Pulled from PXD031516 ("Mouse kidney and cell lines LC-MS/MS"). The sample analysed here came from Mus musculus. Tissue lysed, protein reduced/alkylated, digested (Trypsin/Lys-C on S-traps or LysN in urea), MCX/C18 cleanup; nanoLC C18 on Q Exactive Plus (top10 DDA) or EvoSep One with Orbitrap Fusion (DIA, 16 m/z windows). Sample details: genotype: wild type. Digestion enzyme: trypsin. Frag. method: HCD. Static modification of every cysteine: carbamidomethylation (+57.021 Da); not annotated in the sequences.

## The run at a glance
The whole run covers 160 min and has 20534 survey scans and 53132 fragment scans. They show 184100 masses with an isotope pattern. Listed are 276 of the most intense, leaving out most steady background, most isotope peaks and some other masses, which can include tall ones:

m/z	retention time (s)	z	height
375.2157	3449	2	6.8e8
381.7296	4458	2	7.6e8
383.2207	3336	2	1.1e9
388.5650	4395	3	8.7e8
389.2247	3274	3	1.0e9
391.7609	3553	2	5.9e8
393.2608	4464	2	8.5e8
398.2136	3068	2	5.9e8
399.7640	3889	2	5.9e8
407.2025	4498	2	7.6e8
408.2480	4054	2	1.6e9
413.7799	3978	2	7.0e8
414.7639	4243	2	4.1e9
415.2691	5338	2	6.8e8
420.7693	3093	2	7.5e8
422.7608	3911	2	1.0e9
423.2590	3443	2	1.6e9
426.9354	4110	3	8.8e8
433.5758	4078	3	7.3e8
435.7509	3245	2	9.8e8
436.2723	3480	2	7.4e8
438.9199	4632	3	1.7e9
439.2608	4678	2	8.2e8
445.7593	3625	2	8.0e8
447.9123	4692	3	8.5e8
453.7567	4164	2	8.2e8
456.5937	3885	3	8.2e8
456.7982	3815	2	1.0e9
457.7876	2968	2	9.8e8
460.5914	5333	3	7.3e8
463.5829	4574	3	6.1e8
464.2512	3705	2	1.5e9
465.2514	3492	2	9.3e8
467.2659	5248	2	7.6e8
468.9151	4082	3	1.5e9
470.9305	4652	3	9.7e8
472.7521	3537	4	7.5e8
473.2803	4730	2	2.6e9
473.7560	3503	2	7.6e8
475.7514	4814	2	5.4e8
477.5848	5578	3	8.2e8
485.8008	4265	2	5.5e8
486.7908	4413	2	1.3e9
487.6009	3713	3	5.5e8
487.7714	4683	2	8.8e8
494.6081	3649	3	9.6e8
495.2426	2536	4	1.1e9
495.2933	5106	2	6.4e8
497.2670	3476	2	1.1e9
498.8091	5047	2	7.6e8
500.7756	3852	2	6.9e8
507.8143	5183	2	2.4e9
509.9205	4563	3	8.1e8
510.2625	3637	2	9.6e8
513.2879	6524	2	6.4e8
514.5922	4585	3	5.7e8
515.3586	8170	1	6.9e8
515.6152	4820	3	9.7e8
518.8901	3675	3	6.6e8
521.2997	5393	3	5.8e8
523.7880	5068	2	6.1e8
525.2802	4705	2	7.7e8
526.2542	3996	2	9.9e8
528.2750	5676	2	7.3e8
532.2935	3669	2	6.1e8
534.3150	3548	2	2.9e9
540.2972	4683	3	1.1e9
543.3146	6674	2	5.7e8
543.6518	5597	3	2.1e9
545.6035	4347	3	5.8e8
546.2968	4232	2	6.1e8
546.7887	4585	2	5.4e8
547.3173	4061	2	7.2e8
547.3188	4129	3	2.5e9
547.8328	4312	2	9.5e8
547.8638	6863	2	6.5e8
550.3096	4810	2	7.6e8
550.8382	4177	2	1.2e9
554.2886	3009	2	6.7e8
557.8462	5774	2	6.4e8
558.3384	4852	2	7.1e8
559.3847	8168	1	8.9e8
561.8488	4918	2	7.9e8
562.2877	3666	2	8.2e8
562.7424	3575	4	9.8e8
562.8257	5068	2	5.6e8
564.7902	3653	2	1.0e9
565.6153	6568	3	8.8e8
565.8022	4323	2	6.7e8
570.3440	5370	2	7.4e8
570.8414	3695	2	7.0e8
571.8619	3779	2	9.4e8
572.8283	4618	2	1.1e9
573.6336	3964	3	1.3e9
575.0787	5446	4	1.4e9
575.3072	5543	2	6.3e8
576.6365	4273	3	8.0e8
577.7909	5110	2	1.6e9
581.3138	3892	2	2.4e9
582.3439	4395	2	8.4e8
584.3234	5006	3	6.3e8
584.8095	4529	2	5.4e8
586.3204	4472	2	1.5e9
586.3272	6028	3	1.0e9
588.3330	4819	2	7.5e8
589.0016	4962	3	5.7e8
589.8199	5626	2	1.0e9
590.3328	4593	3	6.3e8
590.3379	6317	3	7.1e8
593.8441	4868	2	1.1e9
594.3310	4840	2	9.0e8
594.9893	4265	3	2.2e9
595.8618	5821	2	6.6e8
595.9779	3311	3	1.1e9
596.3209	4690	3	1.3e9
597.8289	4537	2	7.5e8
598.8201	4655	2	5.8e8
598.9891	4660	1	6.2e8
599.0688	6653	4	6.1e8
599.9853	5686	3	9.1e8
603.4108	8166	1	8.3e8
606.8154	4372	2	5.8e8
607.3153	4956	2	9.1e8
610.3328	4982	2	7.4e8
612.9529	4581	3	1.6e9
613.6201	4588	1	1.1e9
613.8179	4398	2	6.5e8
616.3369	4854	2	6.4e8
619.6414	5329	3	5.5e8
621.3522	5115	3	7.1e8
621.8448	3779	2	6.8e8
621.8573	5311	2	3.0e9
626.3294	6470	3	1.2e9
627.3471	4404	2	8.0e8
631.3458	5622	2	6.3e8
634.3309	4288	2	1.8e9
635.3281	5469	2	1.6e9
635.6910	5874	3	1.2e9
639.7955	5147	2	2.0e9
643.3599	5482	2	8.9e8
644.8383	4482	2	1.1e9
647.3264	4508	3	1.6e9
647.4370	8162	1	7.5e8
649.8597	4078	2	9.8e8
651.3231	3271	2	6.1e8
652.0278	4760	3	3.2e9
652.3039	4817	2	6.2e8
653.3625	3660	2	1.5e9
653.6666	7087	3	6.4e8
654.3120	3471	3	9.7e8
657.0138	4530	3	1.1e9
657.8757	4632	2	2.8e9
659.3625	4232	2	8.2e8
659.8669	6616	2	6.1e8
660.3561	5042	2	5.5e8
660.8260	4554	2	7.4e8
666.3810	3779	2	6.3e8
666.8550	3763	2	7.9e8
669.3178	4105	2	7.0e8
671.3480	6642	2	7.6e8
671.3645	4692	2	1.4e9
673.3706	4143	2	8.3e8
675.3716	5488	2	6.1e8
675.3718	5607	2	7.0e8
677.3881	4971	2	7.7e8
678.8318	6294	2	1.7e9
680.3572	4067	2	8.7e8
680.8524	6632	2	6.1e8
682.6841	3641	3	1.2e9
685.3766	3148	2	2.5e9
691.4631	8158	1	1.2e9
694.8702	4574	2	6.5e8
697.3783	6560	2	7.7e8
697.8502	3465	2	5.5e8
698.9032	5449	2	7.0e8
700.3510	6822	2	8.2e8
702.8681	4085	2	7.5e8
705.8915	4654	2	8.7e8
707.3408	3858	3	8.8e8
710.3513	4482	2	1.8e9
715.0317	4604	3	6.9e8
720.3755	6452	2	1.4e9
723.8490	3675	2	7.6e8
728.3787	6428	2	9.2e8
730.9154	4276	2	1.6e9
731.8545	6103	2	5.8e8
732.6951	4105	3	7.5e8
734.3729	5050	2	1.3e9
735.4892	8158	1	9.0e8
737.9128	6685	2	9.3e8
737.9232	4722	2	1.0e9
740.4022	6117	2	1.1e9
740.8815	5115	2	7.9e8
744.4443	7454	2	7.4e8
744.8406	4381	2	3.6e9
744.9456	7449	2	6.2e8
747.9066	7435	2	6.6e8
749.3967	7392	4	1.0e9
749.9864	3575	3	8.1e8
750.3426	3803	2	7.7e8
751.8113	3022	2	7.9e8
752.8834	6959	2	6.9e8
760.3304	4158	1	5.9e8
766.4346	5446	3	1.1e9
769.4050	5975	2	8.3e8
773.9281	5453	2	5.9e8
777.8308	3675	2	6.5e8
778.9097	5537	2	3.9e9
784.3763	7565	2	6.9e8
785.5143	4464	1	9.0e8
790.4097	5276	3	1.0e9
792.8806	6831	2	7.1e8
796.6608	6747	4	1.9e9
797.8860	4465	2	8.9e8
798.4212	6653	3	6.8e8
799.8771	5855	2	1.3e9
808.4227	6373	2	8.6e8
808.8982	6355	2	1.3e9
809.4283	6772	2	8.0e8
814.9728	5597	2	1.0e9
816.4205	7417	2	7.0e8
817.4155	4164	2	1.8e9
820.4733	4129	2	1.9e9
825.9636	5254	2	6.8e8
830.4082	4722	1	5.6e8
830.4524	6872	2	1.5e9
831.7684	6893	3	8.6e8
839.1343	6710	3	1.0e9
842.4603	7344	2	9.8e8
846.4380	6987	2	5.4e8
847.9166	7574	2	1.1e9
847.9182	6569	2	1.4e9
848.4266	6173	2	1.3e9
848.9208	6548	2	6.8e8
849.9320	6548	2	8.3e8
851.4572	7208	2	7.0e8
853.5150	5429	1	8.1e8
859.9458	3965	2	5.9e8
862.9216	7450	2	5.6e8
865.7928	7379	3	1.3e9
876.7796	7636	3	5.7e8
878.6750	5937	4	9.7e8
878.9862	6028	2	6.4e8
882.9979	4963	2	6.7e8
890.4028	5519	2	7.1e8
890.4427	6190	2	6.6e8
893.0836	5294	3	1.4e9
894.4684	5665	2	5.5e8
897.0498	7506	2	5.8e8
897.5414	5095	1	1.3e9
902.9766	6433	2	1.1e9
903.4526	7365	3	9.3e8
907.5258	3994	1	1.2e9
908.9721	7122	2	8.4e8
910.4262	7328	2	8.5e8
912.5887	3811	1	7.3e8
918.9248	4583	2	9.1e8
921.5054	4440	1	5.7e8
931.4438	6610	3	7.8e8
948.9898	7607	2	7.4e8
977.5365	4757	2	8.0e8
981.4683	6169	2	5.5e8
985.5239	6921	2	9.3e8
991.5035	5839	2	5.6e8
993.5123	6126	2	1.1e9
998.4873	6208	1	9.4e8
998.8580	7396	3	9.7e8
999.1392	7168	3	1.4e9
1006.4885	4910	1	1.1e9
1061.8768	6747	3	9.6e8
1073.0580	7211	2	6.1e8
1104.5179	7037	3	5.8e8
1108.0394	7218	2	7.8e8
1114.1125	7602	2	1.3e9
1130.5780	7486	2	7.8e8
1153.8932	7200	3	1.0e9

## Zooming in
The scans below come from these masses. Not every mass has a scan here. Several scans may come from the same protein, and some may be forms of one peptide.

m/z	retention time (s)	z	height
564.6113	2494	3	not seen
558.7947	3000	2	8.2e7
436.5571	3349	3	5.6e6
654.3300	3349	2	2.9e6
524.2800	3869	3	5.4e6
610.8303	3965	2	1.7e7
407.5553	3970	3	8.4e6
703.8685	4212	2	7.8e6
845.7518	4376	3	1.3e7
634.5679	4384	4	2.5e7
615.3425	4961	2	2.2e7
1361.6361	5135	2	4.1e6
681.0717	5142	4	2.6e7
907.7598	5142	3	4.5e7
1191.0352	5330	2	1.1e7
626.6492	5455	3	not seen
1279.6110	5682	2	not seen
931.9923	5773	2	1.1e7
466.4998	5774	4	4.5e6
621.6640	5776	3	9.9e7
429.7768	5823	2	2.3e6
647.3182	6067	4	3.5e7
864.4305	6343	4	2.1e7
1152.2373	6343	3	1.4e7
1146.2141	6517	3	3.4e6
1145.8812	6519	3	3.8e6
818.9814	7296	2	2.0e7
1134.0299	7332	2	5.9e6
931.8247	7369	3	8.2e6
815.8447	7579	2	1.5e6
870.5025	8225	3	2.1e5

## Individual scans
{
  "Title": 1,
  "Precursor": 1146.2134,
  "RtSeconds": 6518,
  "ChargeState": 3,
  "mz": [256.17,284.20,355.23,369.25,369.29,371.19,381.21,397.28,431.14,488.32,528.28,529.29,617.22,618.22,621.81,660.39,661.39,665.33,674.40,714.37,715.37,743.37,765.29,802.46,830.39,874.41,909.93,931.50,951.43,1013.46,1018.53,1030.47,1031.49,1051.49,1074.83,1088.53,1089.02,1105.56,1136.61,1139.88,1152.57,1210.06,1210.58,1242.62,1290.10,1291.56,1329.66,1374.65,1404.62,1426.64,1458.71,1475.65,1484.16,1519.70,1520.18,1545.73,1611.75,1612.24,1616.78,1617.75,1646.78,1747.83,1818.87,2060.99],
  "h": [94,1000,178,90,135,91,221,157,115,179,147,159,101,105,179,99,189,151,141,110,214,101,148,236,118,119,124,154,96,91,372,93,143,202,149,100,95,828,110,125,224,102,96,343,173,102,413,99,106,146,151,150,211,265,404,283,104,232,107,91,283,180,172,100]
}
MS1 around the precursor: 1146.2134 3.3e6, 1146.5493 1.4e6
ID: LVALADCLCDKDLEATTSESHSSEQWSLLR as its M+2 isotope - 99%
Peaks accounted for: 256.17 is internal ALA, 284.20 is b(3), 355.23 is internal VALA, 369.29 is a(4), 371.19 is internal ALAD, 397.28 is b(4), 488.32 is y(4), 621.81 is y(10)++, 665.33 is y(11)++, 674.40 is y(5), 743.37 is b(7), 802.46 is y(6), 874.41 is y(15)++, 909.93 is y(16)++, 931.50 is y(7), 1018.53 is y(8), 1074.83 is y(28)+++, 1088.53 is y(19)++, 1105.56 is y(9), 1139.88 is p-NH3+++, 1152.57 is y(20)++, 1210.06 is y(21)++, 1242.62 is y(10), 1290.10 is y(22)++, 1329.66 is y(11), 1374.65 is b(12), 1426.64 is y(24)++, 1458.71 is y(12), 1475.65 is y(25)-NH3++, 1484.16 is y(25)++, 1519.70 is y(26)++, 1545.73 is y(13), 1611.75 is y(28)++, 1612.24 is y(28)++ iso1, 1616.78 is b(14), 1646.78 is y(14), 1747.83 is y(15), 1818.87 is y(16), 2060.99 is y(18)

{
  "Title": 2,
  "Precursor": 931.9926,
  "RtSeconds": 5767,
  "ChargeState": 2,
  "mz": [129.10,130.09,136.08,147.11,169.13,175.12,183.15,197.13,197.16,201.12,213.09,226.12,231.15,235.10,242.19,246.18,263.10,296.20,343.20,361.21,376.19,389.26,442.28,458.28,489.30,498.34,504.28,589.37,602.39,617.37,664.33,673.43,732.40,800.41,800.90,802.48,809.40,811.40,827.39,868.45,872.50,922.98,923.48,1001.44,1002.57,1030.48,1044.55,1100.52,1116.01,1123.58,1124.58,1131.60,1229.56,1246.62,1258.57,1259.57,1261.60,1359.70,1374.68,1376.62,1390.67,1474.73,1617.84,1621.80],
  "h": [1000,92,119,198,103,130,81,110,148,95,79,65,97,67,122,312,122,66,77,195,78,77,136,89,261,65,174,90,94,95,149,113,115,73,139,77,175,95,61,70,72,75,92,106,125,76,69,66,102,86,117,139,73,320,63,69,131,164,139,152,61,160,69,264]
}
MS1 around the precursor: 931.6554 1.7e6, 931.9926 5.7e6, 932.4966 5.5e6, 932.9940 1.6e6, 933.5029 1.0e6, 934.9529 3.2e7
ID: KIFDIDEAEEAIKDVK - 99%
Peaks accounted for: 129.10 is y(1)-H2O, 130.09 is y(1)-NH3, 147.11 is y(1), 242.19 is b(2), 246.18 is y(2), 263.10 is internal FD, 343.20 is y(3)-H2O, 361.21 is y(3), 376.19 is internal IFD, 389.26 is b(3), 489.30 is y(4), 504.28 is b(4), 589.37 is a(5), 602.39 is y(5), 617.37 is b(5), 673.43 is y(6), 732.40 is b(6), 809.40 is b(14)++, 811.40 is y(14)++, 922.98 is p-H2O++, 923.48 is p-NH3++, 1131.60 is y(10), 1246.62 is y(11), 1261.60 is b(11), 1359.70 is y(12), 1374.68 is b(12), 1474.73 is y(13), 1621.80 is y(14)

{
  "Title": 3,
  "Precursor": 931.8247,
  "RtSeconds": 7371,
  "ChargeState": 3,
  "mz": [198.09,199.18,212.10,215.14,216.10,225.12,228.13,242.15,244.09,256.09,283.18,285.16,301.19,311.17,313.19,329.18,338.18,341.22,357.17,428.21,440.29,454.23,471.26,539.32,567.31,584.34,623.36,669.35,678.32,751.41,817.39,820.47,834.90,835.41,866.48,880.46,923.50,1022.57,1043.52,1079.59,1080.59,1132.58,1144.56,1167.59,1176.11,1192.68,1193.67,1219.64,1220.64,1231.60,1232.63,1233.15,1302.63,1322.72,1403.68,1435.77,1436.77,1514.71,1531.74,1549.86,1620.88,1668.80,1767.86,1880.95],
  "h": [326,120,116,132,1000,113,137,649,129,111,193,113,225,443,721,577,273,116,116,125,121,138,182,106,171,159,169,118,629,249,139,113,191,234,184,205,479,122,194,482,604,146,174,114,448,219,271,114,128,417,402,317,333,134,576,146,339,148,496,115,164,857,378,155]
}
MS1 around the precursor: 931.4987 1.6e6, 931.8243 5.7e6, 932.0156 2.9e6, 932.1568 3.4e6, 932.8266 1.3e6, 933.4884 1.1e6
ID: NTLLSGVNLLVHQTASTYEQSTFLR as its M+1 isotope - 99%
Peaks accounted for: 198.09 is b(2)-H2O, 215.14 is internal TL, 216.10 is b(2), 228.13 is internal NL, 301.19 is a(3), 311.17 is b(3)-H2O, 329.18 is b(3), 341.22 is internal NLL, 440.29 is internal VNLL, 623.36 is y(5), 751.41 is y(6), 834.90 is y(14)++, 835.41 is y(14)++ iso1, 866.48 is b(17)-H2O++, 880.46 is y(7), 1043.52 is y(8), 1132.58 is y(20)++, 1144.56 is y(9), 1167.59 is y(21)-NH3++, 1176.11 is y(21)++, 1231.60 is y(10), 1302.63 is y(11), 1403.68 is y(12), 1514.71 is y(13)-NH3, 1531.74 is y(13), 1668.80 is y(14), 1767.86 is y(15), 1880.95 is y(16)

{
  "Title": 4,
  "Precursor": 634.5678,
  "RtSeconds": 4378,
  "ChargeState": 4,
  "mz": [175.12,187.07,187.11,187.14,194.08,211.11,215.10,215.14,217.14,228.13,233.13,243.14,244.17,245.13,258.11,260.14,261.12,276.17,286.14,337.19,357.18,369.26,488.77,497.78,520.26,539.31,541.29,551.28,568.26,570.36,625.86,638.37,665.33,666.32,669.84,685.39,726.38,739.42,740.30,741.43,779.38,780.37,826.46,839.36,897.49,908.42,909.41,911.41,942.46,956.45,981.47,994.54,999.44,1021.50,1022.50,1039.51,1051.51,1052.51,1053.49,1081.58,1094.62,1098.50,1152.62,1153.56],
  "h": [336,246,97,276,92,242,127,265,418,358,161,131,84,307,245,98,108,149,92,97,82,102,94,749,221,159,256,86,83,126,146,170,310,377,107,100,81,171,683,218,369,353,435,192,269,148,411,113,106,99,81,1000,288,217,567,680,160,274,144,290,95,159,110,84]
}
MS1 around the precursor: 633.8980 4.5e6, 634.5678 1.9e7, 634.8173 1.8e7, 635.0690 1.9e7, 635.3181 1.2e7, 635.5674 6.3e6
ID: MKPPAACAGDVVDAASPASTVNHLR - 99%
Peaks accounted for: 175.12 is y(1), 258.11 is internal DAA, 260.14 is b(2), 286.14 is internal VDA, 337.19 is internal PPAA, 357.18 is internal VDAA, 488.77 is y(9)-H2O++, 497.78 is y(9)++, 539.31 is y(4), 541.29 is y(10)++, 551.28 is y(16)+++, 638.37 is y(5), 669.84 is y(13)++, 739.42 is y(6), 826.46 is y(7), 897.49 is y(8), 994.54 is y(9), 999.44 is b(10), 1081.58 is y(10), 1098.50 is b(11), 1152.62 is y(11)

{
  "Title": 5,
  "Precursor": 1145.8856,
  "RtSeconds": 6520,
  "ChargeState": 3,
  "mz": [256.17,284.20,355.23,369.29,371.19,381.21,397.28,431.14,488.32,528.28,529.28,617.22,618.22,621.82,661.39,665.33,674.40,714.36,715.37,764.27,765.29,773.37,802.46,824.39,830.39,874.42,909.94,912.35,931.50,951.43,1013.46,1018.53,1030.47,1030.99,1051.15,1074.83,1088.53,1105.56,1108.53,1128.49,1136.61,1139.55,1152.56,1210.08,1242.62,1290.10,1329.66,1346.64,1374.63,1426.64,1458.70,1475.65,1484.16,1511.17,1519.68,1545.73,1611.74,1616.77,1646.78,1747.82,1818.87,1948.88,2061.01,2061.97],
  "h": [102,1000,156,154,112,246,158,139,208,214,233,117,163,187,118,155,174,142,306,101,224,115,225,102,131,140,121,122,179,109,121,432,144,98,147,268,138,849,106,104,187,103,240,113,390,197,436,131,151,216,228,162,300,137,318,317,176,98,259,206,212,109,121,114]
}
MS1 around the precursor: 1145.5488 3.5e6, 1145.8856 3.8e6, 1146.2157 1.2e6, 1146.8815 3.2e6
ID: LVALADCLCDKDLEATTSESHSSEQWSLLR as its M+1 isotope - 99%
Peaks accounted for: 256.17 is internal ALA, 284.20 is b(3), 355.23 is internal VALA, 369.29 is a(4), 371.19 is internal ALAD, 397.28 is b(4), 488.32 is y(4), 621.82 is y(10)++, 665.33 is y(11)++, 674.40 is y(5), 773.37 is y(13)++, 802.46 is y(6), 874.42 is y(15)++, 909.94 is y(16)++, 931.50 is y(7), 1018.53 is y(8), 1030.99 is y(18)++, 1051.15 is y(27)+++, 1074.83 is y(28)+++, 1105.56 is y(9), 1139.55 is p-H2O+++, 1152.56 is y(20)++, 1210.08 is y(21)++, 1242.62 is y(10), 1290.10 is y(22)++, 1329.66 is y(11), 1346.64 is y(23)++, 1374.63 is b(12), 1426.64 is y(24)++, 1458.70 is y(12), 1475.65 is y(25)-NH3++, 1484.16 is y(25)++, 1511.17 is y(26)-NH3++, 1519.68 is y(26)++, 1545.73 is y(13), 1611.74 is y(28)++, 1616.77 is b(14), 1646.78 is y(14), 1747.82 is y(15), 1818.87 is y(16), 2061.01 is y(18)

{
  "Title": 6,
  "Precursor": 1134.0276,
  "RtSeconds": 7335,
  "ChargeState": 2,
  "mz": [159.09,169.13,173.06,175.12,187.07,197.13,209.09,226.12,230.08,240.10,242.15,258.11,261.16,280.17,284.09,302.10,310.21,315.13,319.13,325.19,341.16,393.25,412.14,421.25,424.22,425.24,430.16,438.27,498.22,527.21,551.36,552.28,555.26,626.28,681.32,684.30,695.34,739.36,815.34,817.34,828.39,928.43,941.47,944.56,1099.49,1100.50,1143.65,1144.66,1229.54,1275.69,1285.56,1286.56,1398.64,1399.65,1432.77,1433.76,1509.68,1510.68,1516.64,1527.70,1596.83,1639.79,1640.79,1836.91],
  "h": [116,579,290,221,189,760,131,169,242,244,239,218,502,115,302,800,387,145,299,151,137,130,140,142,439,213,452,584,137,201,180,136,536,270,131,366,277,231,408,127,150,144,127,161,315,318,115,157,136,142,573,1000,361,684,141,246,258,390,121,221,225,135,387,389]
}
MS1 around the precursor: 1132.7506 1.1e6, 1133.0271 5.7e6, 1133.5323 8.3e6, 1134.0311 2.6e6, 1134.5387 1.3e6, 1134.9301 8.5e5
ID: DGEQPVLQ[+0.9840]LGEGNIMEMYNK as its M+1 isotope - 80%
Peaks accounted for: 169.13 is internal PV-CO, 173.06 is b(2), 187.07 is internal GE, 197.13 is internal PV, 226.12 is internal QP, 240.10 is internal EQ-H2O, 258.11 is internal EQ, 261.16 is y(2), 284.09 is b(3)-H2O, 302.10 is b(3), 310.21 is internal PVL, 315.13 is internal GEQ, 325.19 is internal QPV, 412.14 is b(4)-H2O, 424.22 is y(3), 430.16 is b(4), 438.27 is internal QPVL, 527.21 is b(5), 555.26 is y(4), 626.28 is b(6), 684.30 is y(5), 739.36 is b(7), 815.34 is y(6), 928.43 is y(7), 1099.49 is y(9), 1100.50 is y(9) iso1, 1285.56 is y(11), 1286.56 is y(11) iso1, 1398.64 is y(12), 1399.65 is y(12) iso1, 1509.68 is y(13)-H2O, 1510.68 is y(13)-H2O iso1

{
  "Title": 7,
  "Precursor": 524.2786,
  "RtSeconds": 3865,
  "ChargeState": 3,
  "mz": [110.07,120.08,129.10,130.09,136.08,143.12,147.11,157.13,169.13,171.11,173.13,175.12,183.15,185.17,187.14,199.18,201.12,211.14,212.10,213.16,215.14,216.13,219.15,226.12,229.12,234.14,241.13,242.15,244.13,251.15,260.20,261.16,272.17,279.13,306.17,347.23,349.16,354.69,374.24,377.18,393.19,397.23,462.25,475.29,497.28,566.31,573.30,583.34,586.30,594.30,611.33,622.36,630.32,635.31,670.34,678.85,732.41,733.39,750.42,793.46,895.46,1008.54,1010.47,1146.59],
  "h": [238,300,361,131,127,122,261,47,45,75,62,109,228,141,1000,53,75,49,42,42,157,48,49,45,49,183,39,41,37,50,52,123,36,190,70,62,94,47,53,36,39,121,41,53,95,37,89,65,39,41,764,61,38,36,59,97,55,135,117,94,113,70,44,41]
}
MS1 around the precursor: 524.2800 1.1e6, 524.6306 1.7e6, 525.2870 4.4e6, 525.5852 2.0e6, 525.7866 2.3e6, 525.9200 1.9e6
ID: TLPNHLCTSSLLSK - 99%
Peaks accounted for: 110.07 is imm(H), 129.10 is y(1)-H2O, 130.09 is y(1)-NH3, 147.11 is y(1), 187.14 is a(2), 215.14 is b(2), 216.13 is y(2)-H2O, 234.14 is y(2), 347.23 is y(3), 349.16 is internal PNH, 462.25 is internal LPNH, 573.30 is y(10)++, 630.32 is y(11)++, 670.34 is y(12)-NH3++, 678.85 is y(12)++, 895.46 is y(8), 1008.54 is y(9)

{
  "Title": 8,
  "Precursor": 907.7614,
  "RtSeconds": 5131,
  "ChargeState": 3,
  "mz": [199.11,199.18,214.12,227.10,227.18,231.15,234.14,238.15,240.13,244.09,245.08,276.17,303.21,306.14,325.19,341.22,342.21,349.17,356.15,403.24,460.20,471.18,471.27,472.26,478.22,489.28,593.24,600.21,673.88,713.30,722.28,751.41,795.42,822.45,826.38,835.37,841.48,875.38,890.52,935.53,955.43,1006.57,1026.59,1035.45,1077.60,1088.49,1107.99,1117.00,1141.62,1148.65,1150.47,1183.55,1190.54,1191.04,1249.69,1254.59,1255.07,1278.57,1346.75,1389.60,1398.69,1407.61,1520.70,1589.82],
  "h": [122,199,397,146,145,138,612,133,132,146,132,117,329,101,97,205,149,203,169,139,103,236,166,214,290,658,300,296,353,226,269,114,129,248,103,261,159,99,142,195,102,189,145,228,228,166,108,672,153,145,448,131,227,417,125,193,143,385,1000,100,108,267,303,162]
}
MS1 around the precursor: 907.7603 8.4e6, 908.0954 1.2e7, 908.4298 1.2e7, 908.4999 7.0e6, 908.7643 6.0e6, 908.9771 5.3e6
ID: NVKFPEEDEILEKDEALEDEDSK - 99%
Peaks accounted for: 199.11 is internal PE-CO, 199.18 is internal IL-CO, 214.12 is b(2), 227.10 is internal PE, 227.18 is internal IL, 234.14 is y(2), 245.08 is internal ED, 276.17 is internal KF, 325.19 is b(3)-NH3, 342.21 is b(3), 349.17 is y(3), 356.15 is internal PEE, 460.20 is y(4)-H2O, 471.18 is internal PEED, 471.27 is b(4)-H2O, 472.26 is b(4)-NH3, 478.22 is y(4), 489.28 is b(4), 593.24 is y(5), 600.21 is internal PEEDE, 713.30 is internal PEEDEI, 722.28 is y(6), 835.37 is y(7), 1035.45 is y(9), 1088.49 is b(9), 1107.99 is y(19)-H2O++, 1117.00 is y(19)++, 1150.47 is y(10), 1190.54 is y(20)++, 1191.04 is y(20)++ iso1, 1254.59 is y(21)++, 1278.57 is y(11), 1389.60 is y(12)-H2O, 1407.61 is y(12), 1520.70 is y(13)

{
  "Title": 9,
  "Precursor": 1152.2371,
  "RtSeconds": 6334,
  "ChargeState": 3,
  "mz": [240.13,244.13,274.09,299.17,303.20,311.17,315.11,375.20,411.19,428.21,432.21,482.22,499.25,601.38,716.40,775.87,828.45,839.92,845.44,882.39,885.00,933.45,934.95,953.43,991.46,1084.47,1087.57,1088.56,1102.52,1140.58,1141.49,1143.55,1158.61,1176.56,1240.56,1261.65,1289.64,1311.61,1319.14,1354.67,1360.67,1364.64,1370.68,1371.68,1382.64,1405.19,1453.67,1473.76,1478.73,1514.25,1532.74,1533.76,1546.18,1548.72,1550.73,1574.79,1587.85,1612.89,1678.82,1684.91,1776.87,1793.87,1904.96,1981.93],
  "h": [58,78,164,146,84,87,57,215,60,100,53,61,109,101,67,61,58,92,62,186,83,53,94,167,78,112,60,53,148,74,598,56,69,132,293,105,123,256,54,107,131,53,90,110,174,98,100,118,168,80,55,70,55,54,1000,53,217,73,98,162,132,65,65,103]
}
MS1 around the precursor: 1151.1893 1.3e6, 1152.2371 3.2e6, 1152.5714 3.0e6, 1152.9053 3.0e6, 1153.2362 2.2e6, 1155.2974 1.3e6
ID: ANLEAFTADKDIAITSDKPAAAVGMAGSFTDAER - 99%
Peaks accounted for: 240.13 is internal PAA, 244.13 is internal DK, 299.17 is b(3), 311.17 is internal PAAA, 375.20 is y(3), 411.19 is b(4)-NH3, 428.21 is b(4), 432.21 is internal TSDK, 482.22 is b(5)-NH3, 499.25 is b(5), 775.87 is y(16)++, 839.92 is y(17)++, 882.39 is y(8), 933.45 is b(9), 953.43 is y(9), 991.46 is y(20)++, 1084.47 is y(10), 1141.49 is y(11), 1176.56 is b(11), 1240.56 is y(12), 1261.65 is y(25)++, 1289.64 is b(12), 1311.61 is y(13), 1319.14 is y(26)++, 1354.67 is y(27)++, 1360.67 is b(13), 1364.64 is y(14)-H2O, 1382.64 is y(14), 1405.19 is y(28)++, 1453.67 is y(15), 1473.76 is b(14), 1478.73 is y(29)++, 1514.25 is y(30)++, 1532.74 is y(16)-H2O, 1550.73 is y(16), 1574.79 is b(15), 1678.82 is y(17), 1776.87 is b(17), 1904.96 is b(18), 1981.93 is y(20)

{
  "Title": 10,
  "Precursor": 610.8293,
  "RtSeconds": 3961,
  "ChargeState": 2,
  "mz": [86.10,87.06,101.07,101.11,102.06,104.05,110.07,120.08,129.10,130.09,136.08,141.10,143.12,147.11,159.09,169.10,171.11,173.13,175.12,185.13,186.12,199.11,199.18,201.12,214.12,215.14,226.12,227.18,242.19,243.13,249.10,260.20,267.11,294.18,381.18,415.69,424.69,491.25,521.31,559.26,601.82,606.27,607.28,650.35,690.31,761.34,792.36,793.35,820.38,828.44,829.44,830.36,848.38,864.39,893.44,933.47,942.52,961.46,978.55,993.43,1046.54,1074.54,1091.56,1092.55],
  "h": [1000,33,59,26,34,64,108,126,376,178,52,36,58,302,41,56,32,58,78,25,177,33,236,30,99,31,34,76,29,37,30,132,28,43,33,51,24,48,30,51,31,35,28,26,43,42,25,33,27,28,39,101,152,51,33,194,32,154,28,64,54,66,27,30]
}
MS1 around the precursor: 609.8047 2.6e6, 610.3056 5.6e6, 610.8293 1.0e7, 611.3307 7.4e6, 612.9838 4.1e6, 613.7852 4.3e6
ID: RAAEMMASLLK - 99%
Peaks accounted for: 86.10 is imm(L/I), 101.11 is imm(K), 102.06 is imm(E), 104.05 is imm(M), 129.10 is y(1)-H2O, 130.09 is y(1)-NH3, 147.11 is y(1), 173.13 is internal SL-CO, 199.18 is internal LL-CO, 201.12 is internal SL, 227.18 is internal LL, 242.19 is y(2)-H2O, 260.20 is y(2), 381.18 is b(7)++, 415.69 is b(8)-H2O++, 424.69 is b(8)++, 559.26 is b(5), 601.82 is p-H2O++, 690.31 is b(6), 761.34 is b(7), 820.38 is a(8), 830.36 is b(8)-H2O, 848.38 is b(8), 933.47 is a(9), 961.46 is b(9), 1046.54 is y(10)-H2O, 1074.54 is b(10)

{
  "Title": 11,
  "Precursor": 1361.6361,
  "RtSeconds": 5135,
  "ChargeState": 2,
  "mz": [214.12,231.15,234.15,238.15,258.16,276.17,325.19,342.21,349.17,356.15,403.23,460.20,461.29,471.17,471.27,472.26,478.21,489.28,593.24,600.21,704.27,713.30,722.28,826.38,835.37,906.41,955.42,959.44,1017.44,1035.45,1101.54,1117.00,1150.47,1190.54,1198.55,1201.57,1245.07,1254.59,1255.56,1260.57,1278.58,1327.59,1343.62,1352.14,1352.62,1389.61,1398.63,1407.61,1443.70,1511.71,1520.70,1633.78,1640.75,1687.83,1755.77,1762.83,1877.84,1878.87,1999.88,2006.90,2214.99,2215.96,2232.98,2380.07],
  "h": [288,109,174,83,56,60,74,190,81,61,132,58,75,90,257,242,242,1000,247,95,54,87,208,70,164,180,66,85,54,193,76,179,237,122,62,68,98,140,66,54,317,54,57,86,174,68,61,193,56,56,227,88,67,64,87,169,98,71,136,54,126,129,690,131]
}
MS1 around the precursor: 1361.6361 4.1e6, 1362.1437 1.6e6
ID: NVKFPEEDEILEKDEALEDEDSK as its M+1 isotope - 99%
Peaks accounted for: 214.12 is b(2), 234.15 is y(2), 276.17 is internal KF, 325.19 is b(3)-NH3, 342.21 is b(3), 349.17 is y(3), 356.15 is internal PEE, 460.20 is y(4)-H2O, 461.29 is a(4), 471.17 is internal PEED, 471.27 is b(4)-H2O, 472.26 is b(4)-NH3, 478.21 is y(4), 489.28 is b(4), 593.24 is y(5), 600.21 is internal PEEDE, 704.27 is y(6)-H2O, 713.30 is internal PEEDEI, 722.28 is y(6), 835.37 is y(7), 906.41 is y(8), 959.44 is b(8), 1017.44 is y(9)-H2O, 1035.45 is y(9), 1117.00 is y(19)++, 1150.47 is y(10), 1190.54 is y(20)++, 1201.57 is b(10), 1254.59 is y(21)++, 1260.57 is y(11)-H2O, 1278.58 is y(11), 1352.14 is p-H2O++, 1352.62 is p-NH3++, 1389.61 is y(12)-H2O, 1407.61 is y(12), 1443.70 is b(12), 1520.70 is y(13), 1633.78 is y(14), 1762.83 is y(15), 1877.84 is y(16), 2006.90 is y(17), 2214.99 is y(19)-H2O, 2215.96 is y(19)-NH3, 2232.98 is y(19), 2380.07 is y(20)

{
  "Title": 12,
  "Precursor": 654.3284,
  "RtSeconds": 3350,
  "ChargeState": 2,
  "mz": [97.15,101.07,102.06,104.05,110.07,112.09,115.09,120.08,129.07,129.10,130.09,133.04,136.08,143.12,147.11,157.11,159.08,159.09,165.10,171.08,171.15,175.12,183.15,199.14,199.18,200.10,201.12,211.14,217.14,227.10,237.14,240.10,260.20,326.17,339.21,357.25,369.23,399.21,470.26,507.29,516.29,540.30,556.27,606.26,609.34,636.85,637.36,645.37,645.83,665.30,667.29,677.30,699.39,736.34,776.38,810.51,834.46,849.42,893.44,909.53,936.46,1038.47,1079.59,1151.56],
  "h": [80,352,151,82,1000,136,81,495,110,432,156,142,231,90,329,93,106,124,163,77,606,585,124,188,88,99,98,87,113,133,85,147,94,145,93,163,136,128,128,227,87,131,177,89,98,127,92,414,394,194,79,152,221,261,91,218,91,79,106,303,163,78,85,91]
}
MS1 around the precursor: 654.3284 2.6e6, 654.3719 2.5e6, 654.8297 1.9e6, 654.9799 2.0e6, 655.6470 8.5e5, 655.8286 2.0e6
ID: RLLEEAFNCR - 90%
Peaks accounted for: 102.06 is imm(E), 112.09 is imm(R-NH3), 120.08 is imm(F), 133.04 is imm(C(cam)), 157.11 is y(1)-H2O, 175.12 is y(1), 645.83 is p-NH3++, 667.29 is y(5), 1038.47 is y(8), 1151.56 is y(9)

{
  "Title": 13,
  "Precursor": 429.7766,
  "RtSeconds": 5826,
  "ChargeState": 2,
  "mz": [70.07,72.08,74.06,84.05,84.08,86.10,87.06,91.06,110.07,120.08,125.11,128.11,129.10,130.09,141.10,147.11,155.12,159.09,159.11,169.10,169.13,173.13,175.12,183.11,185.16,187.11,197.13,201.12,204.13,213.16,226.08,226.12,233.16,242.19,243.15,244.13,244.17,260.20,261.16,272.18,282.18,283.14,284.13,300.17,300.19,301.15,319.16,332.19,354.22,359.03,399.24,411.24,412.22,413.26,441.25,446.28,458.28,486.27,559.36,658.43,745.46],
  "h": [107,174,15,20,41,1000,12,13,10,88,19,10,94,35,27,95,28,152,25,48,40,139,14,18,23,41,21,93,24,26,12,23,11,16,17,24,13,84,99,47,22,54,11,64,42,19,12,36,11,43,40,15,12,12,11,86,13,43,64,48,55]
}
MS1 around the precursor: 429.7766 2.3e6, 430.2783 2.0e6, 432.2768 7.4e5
ID: LSVLWLK - 99%
Peaks accounted for: 72.08 is imm(V), 84.08 is imm(K-NH3), 86.10 is imm(L/I), 129.10 is y(1)-H2O, 130.09 is y(1)-NH3, 147.11 is y(1), 159.09 is imm(W), 159.11 is internal SV-CO, 169.10 is internal SV-H2O, 173.13 is a(2), 183.11 is b(2)-H2O, 185.16 is internal VL-CO, 187.11 is internal SV, 201.12 is b(2), 213.16 is internal VL, 242.19 is y(2)-H2O, 260.20 is y(2), 272.18 is internal LW-CO, 282.18 is b(3)-H2O, 300.17 is internal LW, 300.19 is b(3), 399.24 is internal VLW, 413.26 is internal LWL, 446.28 is y(3), 486.27 is internal SVLW, 559.36 is y(4), 658.43 is y(5), 745.46 is y(6)

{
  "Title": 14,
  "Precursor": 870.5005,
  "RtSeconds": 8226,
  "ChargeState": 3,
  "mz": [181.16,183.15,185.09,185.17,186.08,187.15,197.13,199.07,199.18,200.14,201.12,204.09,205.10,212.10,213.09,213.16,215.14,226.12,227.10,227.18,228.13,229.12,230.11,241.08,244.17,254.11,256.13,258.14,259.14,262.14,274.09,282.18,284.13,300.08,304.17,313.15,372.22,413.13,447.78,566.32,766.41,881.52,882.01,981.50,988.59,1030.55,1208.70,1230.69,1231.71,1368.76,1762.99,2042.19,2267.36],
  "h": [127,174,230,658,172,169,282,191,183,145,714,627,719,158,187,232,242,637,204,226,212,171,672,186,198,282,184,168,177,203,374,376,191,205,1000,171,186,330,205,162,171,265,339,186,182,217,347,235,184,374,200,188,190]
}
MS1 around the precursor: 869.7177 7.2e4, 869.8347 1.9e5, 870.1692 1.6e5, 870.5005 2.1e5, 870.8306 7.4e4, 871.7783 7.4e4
ID: FGVVQTTLPAILHTLLTLQEAVDK as its M+2 isotope - 75%
Peaks accounted for: 205.10 is b(2), 262.14 is y(2), 304.17 is b(3), 881.52 is y(16)++, 988.59 is y(18)++, 1230.69 is y(11)

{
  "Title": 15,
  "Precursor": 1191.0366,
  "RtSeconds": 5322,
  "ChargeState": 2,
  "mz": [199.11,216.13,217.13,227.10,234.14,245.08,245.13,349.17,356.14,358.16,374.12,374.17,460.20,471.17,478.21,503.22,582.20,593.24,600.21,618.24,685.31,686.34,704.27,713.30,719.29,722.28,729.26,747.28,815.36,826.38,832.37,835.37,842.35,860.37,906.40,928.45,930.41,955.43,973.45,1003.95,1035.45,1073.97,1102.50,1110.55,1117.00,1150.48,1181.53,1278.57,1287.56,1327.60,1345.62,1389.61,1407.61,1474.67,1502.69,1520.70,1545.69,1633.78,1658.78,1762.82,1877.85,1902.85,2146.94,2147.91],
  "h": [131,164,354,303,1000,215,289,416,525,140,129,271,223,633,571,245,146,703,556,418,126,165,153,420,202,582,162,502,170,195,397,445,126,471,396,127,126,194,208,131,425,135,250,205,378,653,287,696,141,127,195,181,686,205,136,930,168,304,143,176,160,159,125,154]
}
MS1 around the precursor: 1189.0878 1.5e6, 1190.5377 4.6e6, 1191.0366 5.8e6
ID: FPEEDEILEKDEALEDEDSK as its M+1 isotope - 99%
Peaks accounted for: 199.11 is internal PE-CO, 216.13 is y(2)-H2O, 217.13 is a(2), 227.10 is internal PE, 234.14 is y(2), 245.08 is internal ED, 245.13 is b(2), 349.17 is y(3), 356.14 is internal PEE, 358.16 is internal DEI, 374.12 is internal EED, 374.17 is b(3), 460.20 is y(4)-H2O, 471.17 is internal PEED, 478.21 is y(4), 503.22 is b(4), 593.24 is y(5), 600.21 is internal PEEDE, 618.24 is b(5), 704.27 is y(6)-H2O, 713.30 is internal PEEDEI, 719.29 is a(6), 722.28 is y(6), 747.28 is b(6), 832.37 is a(7), 835.37 is y(7), 842.35 is b(7)-H2O, 860.37 is b(7), 906.40 is y(8), 955.43 is b(8)-H2O, 973.45 is b(8), 1003.95 is y(17)++, 1035.45 is y(9), 1073.97 is b(18)++, 1102.50 is b(9), 1117.00 is y(19)++, 1150.48 is y(10), 1181.53 is p-H2O++, 1278.57 is y(11), 1327.60 is b(11)-H2O, 1345.62 is b(11), 1389.61 is y(12)-H2O, 1407.61 is y(12), 1474.67 is b(12), 1502.69 is y(13)-H2O, 1520.70 is y(13), 1545.69 is b(13), 1633.78 is y(14), 1658.78 is b(14), 1762.82 is y(15), 1877.85 is y(16), 1902.85 is b(16), 2146.94 is b(18)

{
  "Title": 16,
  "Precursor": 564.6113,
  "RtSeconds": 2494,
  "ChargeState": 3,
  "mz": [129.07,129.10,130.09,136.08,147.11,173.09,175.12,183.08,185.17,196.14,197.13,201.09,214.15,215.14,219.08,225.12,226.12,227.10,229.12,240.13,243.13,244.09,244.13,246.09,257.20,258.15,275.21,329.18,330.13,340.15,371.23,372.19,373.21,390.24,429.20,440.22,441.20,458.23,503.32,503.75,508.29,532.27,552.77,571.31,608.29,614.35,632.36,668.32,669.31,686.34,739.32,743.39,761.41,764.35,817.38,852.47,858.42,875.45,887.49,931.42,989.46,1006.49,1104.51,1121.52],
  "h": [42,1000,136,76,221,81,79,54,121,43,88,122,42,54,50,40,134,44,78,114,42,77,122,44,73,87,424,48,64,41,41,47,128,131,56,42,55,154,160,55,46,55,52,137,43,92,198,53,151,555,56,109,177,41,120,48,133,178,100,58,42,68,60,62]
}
ID: KEAELDMNEELDKK - 99%
Peaks accounted for: 129.10 is y(1)-H2O, 130.09 is y(1)-NH3, 147.11 is y(1), 173.09 is internal EA-CO, 183.08 is internal EA-H2O, 201.09 is internal EA, 215.14 is internal EL-CO, 225.12 is internal EL-H2O, 229.12 is internal LD, 240.13 is b(2)-H2O, 243.13 is internal EL, 244.09 is internal NE, 244.13 is internal DK, 246.09 is internal MN, 257.20 is y(2)-H2O, 258.15 is b(2), 275.21 is y(2), 329.18 is b(3), 330.13 is internal EAE, 373.21 is y(3)-NH3, 390.24 is y(3), 429.20 is internal AELD, 440.22 is b(4)-H2O, 441.20 is b(4)-NH3, 458.23 is b(4), 503.32 is y(4), 503.75 is y(8)++, 571.31 is b(5), 614.35 is y(5)-H2O, 632.36 is y(5), 668.32 is b(6)-H2O, 669.31 is b(6)-NH3, 686.34 is b(6), 743.39 is y(6)-H2O, 761.41 is y(6), 817.38 is b(7), 858.42 is y(7)-NH3, 875.45 is y(7), 931.42 is b(8), 989.46 is y(8)-NH3, 1006.49 is y(8), 1121.52 is y(9)

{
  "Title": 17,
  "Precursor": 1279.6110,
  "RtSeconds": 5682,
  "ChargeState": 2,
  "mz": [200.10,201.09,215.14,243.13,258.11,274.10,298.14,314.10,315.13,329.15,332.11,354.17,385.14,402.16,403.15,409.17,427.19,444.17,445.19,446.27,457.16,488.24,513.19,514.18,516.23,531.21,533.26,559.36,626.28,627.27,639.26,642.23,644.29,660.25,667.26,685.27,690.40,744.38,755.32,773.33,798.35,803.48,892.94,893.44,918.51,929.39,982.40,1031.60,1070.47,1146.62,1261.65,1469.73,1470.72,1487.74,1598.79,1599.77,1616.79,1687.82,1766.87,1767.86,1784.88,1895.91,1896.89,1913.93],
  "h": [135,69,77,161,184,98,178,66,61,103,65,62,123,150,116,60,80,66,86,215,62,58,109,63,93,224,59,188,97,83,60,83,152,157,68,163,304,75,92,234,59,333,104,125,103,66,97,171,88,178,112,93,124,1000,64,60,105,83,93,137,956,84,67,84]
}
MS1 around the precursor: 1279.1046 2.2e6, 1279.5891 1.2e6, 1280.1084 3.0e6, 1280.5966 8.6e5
ID: IESDAQEPAEPEDDLDIMLGNKK as its M+1 isotope - 99%
Peaks accounted for: 200.10 is internal AQ, 201.09 is internal AE, 215.14 is a(2), 243.13 is b(2), 258.11 is internal QE, 274.10 is internal SDA, 298.14 is internal EPA, 314.10 is internal ESD-H2O, 315.13 is internal DAQ, 329.15 is internal AQE, 332.11 is internal ESD, 402.16 is internal SDAQ, 403.15 is internal ESDA, 427.19 is b(4)-H2O, 444.17 is internal DAQE, 445.19 is b(4), 446.27 is y(4), 457.16 is internal PEDD, 488.24 is a(5), 516.23 is b(5), 559.36 is y(5), 626.28 is b(6)-H2O, 627.27 is b(6)-NH3, 639.26 is internal PAEPED, 644.29 is b(6), 685.27 is internal PEDDLD, 690.40 is y(6), 744.38 is y(13)++, 755.32 is b(7)-H2O, 773.33 is b(7), 803.48 is y(7), 892.94 is y(16)++, 893.44 is y(16)++ iso1, 918.51 is y(8), 1031.60 is y(9), 1070.47 is b(10), 1146.62 is y(10), 1261.65 is y(11), 1469.73 is y(13)-H2O, 1470.72 is y(13)-NH3, 1487.74 is y(13), 1598.79 is y(14)-H2O, 1599.77 is y(14)-NH3, 1616.79 is y(14), 1687.82 is y(15), 1766.87 is y(16)-H2O, 1767.86 is y(16)-NH3, 1784.88 is y(16), 1895.91 is y(17)-H2O, 1896.89 is y(17)-NH3, 1913.93 is y(17)

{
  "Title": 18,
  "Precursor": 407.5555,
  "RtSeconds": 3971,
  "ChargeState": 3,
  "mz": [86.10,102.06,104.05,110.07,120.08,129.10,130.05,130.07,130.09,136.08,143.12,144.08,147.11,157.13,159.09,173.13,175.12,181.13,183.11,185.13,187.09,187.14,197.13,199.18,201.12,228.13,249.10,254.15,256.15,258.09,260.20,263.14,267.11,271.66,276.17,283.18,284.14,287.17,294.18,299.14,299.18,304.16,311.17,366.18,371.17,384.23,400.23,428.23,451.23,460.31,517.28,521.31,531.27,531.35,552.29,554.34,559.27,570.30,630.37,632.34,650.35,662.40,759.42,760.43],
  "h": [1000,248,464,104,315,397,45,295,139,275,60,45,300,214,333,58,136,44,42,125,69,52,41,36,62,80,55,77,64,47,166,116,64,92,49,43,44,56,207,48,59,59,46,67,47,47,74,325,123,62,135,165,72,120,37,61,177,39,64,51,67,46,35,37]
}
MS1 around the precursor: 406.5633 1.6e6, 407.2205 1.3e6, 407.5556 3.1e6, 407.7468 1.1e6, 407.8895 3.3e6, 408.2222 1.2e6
Same neutral mass as scan 10, at another charge and at about the same time. The peaks in common include scan 10's b(5), y(1) and y(2).
ID: RAAEMMASLLK - 99%
Peaks accounted for: 86.10 is imm(L/I), 102.06 is imm(E), 104.05 is imm(M), 129.10 is y(1)-H2O, 130.09 is y(1)-NH3, 147.11 is y(1), 187.14 is y(3)++, 260.20 is y(2), 299.18 is b(3), 400.23 is a(4), 428.23 is b(4), 460.31 is y(4), 531.27 is a(5), 531.35 is y(5), 559.27 is b(5)

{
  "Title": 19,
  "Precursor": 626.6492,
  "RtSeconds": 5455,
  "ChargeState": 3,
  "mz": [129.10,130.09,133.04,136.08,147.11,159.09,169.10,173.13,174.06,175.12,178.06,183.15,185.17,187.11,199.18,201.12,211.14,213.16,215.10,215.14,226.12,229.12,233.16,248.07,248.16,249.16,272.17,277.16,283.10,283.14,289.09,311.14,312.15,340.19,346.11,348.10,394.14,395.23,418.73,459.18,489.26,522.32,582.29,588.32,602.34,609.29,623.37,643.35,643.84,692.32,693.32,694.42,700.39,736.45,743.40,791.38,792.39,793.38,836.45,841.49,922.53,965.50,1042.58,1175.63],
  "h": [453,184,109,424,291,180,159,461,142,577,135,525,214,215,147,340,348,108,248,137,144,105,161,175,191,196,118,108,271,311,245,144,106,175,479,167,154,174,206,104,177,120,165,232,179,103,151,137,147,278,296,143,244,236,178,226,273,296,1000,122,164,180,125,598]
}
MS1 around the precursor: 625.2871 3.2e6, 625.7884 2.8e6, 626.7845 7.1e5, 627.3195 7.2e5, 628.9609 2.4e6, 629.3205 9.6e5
ID: VDLSCQPLEPHLWQR - 99%
Peaks accounted for: 133.04 is imm(C(cam)), 159.09 is imm(W), 175.12 is y(1), 187.11 is a(2), 215.10 is b(2), 340.19 is internal PLE, 418.73 is y(6)++, 489.26 is y(3), 588.32 is y(9)++, 602.34 is y(4), 643.35 is y(10)-H2O++, 643.84 is y(10)-NH3++, 836.45 is y(6), 965.50 is y(7), 1175.63 is y(9)

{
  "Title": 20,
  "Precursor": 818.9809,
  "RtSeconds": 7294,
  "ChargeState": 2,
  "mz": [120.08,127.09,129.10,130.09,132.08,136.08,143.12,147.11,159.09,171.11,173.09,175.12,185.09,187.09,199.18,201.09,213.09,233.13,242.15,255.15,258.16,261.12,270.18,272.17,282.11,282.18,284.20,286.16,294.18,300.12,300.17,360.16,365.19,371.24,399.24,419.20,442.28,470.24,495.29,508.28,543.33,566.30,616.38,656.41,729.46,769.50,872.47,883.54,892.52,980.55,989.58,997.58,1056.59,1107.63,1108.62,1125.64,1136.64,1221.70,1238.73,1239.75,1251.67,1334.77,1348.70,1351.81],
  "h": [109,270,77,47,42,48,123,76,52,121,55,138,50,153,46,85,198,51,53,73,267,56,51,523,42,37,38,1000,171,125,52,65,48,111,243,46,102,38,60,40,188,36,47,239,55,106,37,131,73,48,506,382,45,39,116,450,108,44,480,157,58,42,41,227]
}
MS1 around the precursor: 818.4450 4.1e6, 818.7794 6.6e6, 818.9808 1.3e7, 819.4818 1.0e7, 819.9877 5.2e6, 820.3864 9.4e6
ID: VWILQNNILTAVPR - 99%
Peaks accounted for: 143.12 is internal AV-CO, 159.09 is imm(W), 171.11 is internal AV, 173.09 is internal TA, 175.12 is y(1), 242.15 is internal LQ, 255.15 is y(2)-NH3, 258.16 is a(2), 272.17 is y(2), 286.16 is b(2), 300.17 is internal WI, 371.24 is y(3), 399.24 is b(3), 442.28 is y(4), 470.24 is internal LQNN, 543.33 is y(5), 656.41 is y(6), 769.50 is y(7), 883.54 is y(8), 980.55 is y(9)-NH3, 997.58 is y(9), 1107.63 is y(10)-H2O, 1108.62 is y(10)-NH3, 1125.64 is y(10), 1221.70 is y(11)-NH3, 1238.73 is y(11), 1334.77 is y(12)-NH3, 1351.81 is y(12)

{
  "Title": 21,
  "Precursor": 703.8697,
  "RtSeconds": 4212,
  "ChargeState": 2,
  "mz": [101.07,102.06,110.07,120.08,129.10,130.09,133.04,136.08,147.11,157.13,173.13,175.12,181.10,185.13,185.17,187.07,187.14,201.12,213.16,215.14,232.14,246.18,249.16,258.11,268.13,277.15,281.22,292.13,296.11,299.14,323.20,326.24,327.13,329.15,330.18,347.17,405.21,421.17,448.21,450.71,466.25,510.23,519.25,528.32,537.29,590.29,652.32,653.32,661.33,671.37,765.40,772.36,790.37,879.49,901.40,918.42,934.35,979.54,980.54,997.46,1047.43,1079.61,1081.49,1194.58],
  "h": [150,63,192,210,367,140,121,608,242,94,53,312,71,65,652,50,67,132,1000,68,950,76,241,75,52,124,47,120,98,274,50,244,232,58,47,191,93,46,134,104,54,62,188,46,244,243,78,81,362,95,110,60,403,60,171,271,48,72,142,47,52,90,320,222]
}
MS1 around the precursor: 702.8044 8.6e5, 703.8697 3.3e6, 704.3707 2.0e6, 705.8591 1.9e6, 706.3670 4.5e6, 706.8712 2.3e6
ID: LVLYQEAAATN[+0.9840]GR - 99%
Peaks accounted for: 101.07 is imm(Q), 102.06 is imm(E), 136.08 is imm(Y), 175.12 is y(1), 185.17 is a(2), 213.16 is b(2), 232.14 is y(2), 249.16 is internal LY-CO, 258.11 is internal QE, 277.15 is internal LY, 292.13 is internal YQ, 326.24 is b(3), 347.17 is y(3), 405.21 is internal LYQ, 421.17 is internal YQE, 448.21 is y(4), 450.71 is y(9)-H2O++, 519.25 is y(5), 590.29 is y(6), 661.33 is y(7), 772.36 is y(8)-H2O, 790.37 is y(8), 901.40 is y(9)-NH3, 918.42 is y(9), 1081.49 is y(10), 1194.58 is y(11)

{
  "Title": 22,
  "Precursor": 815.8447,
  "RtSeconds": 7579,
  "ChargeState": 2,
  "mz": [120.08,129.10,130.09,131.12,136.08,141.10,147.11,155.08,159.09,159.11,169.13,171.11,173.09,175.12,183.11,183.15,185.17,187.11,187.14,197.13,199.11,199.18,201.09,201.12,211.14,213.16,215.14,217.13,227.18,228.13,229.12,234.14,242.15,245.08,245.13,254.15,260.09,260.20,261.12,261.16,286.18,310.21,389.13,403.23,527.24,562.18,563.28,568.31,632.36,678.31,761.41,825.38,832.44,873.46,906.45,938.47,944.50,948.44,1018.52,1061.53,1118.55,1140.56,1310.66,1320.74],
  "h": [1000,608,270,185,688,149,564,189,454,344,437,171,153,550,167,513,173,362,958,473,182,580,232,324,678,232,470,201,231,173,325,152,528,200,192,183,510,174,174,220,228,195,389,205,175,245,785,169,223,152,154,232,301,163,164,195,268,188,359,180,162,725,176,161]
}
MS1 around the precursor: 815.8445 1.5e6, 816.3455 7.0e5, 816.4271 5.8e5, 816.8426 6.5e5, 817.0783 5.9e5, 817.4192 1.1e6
ID: [+42.0106]-MSGDEMIFDPTMSK - 99%
Peaks accounted for: 120.08 is imm(F), 129.10 is y(1)-H2O, 130.09 is y(1)-NH3, 147.11 is y(1), 234.14 is y(2), 562.18 is b(5), 563.28 is y(5), 678.31 is y(6), 825.38 is y(7), 938.47 is y(8)

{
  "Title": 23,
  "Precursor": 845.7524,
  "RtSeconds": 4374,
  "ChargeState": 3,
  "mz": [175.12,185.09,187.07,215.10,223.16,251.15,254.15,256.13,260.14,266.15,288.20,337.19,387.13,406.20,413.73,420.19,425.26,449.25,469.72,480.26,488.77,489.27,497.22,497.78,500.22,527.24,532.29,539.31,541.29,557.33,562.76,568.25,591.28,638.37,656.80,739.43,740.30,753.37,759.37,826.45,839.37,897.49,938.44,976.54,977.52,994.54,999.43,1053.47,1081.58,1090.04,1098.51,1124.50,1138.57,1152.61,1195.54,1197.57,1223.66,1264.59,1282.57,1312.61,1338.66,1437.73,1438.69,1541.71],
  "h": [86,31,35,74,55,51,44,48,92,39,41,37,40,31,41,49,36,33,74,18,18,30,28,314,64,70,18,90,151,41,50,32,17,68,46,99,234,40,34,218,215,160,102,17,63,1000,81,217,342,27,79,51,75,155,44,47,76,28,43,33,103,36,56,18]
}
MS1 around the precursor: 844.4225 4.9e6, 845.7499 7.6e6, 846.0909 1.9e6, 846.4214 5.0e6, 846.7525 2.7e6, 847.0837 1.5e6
The same neutral mass as scan 4, in a different charge state and at about the same time. Recurring here: scan 4's y(6), y(7), y(8), y(9), y(9)++, y(10), y(10)++ and y(11).
ID: MKPPAACAGDVVDAASPASTVNHLR - 99%
Peaks accounted for: 175.12 is y(1), 185.09 is internal SP, 187.07 is internal DA, 215.10 is internal DV, 223.16 is internal HL-CO, 251.15 is internal HL, 256.13 is internal ASP, 260.14 is b(2), 266.15 is internal PPA, 288.20 is y(2), 337.19 is internal PPAA, 413.73 is y(7)++, 425.26 is y(3), 449.25 is y(8)++, 488.77 is y(9)-H2O++, 489.27 is y(9)-NH3++, 497.22 is internal PPAAC, 497.78 is y(9)++, 500.22 is b(10)++, 532.29 is y(10)-H2O++, 539.31 is y(4), 541.29 is y(10)++, 568.25 is internal PPAACA, 638.37 is y(5), 656.80 is b(13)++, 739.43 is y(6), 759.37 is y(23)+++, 826.45 is y(7), 897.49 is y(8), 976.54 is y(9)-H2O, 977.52 is y(9)-NH3, 994.54 is y(9), 999.43 is b(10), 1081.58 is y(10), 1090.04 is y(22)++, 1098.51 is b(11), 1138.57 is y(23)++, 1152.61 is y(11), 1197.57 is b(12), 1223.66 is y(12), 1312.61 is b(13), 1338.66 is y(13), 1437.73 is y(14), 1541.71 is b(16)

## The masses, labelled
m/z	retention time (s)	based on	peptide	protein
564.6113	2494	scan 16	KEAELDMNEELDKK	Pafah1b1
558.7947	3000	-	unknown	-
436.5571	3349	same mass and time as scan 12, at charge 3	RLLEEAFNCR	Thop1
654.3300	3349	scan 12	RLLEEAFNCR	Thop1
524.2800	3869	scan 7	TLPNHLCTSSLLSK	Ltn1
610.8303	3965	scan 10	RAAEMMASLLK	Kif5b
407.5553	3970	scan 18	RAAEMMASLLK	Kif5b
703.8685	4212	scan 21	LVLYQEAAATN[+0.9840]GR	Ndc1
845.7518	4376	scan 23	MKPPAACAGDVVDAASPASTVNHLR	Thop1
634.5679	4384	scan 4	MKPPAACAGDVVDAASPASTVNHLR	Thop1
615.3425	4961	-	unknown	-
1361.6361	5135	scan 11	NVKFPEEDEILEKDEALEDEDSK as its M+1 isotope	Eif2s2
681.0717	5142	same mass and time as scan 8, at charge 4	NVKFPEEDEILEKDEALEDEDSK	Eif2s2
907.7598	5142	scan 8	NVKFPEEDEILEKDEALEDEDSK	Eif2s2
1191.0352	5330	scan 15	FPEEDEILEKDEALEDEDSK as its M+1 isotope	Eif2s2
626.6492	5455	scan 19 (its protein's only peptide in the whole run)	VDLSCQPLEPHLWQR	Samd9l (rests on one peptide)
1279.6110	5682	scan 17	IESDAQEPAEPEDDLDIMLGNKK as its M+1 isotope	Eif2s2
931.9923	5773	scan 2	KIFDIDEAEEAIKDVK	Eif2s2
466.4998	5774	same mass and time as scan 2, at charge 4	KIFDIDEAEEAIKDVK	Eif2s2
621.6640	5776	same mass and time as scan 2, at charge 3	KIFDIDEAEEAIKDVK	Eif2s2
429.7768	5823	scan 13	LSVLWLK	Ltn1
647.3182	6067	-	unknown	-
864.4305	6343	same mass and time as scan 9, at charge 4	ANLEAFTADKDIAITSDKPAAAVGMAGSFTDAER	Kif5b
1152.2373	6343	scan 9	ANLEAFTADKDIAITSDKPAAAVGMAGSFTDAER	Kif5b
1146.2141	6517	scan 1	LVALADCLCDKDLEATTSESHSSEQWSLLR as its M+2 isotope	Ltn1
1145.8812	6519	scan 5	LVALADCLCDKDLEATTSESHSSEQWSLLR as its M+1 isotope	Ltn1
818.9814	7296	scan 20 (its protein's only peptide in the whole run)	VWILQNNILTAVPR	Il36a (rests on one peptide)
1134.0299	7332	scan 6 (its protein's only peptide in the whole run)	DGEQPVLQ[+0.9840]LGEGNIMEMYNK as its M+1 isotope (uncertain)	Il36a, if the peptide is right (rests on one peptide)
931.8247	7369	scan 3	NTLLSGVNLLVHQTASTYEQSTFLR as its M+1 isotope	Ltn1
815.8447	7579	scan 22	[+42.0106]-MSGDEMIFDPTMSK	Eif2s2
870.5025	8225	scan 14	FGVVQTTLPAILHTLLTLQEAVDK as its M+2 isotope (uncertain)	Ndc1, if the peptide is right

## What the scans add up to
- Scans 1, 3, 5, 7 and 13: 4 peptides of E3 ubiquitin-protein ligase listerin (Ltn1, Q6A009). These scans cover residues 745-774, 872-903 and 992-1005 of its 1767 residues.
- Scans 2, 8, 11, 15, 17 and 22: 5 peptides of Eukaryotic translation initiation factor 2 subunit 2 (Eif2s2, Q99L45). These scans cover residues 1-14, 87-125 and 130-152 of its 331 residues.
- Scans 4, 12 and 23: 2 peptides of Thimet oligopeptidase (Thop1, Q8C1A5). These scans cover residues 1-25 and 238-247 of its 687 residues.
- Scans 9, 10 and 18: 2 peptides of Kinesin-1 heavy chain (Kif5b, Q61768). These scans cover residues 385-418 and 550-560 of its 963 residues.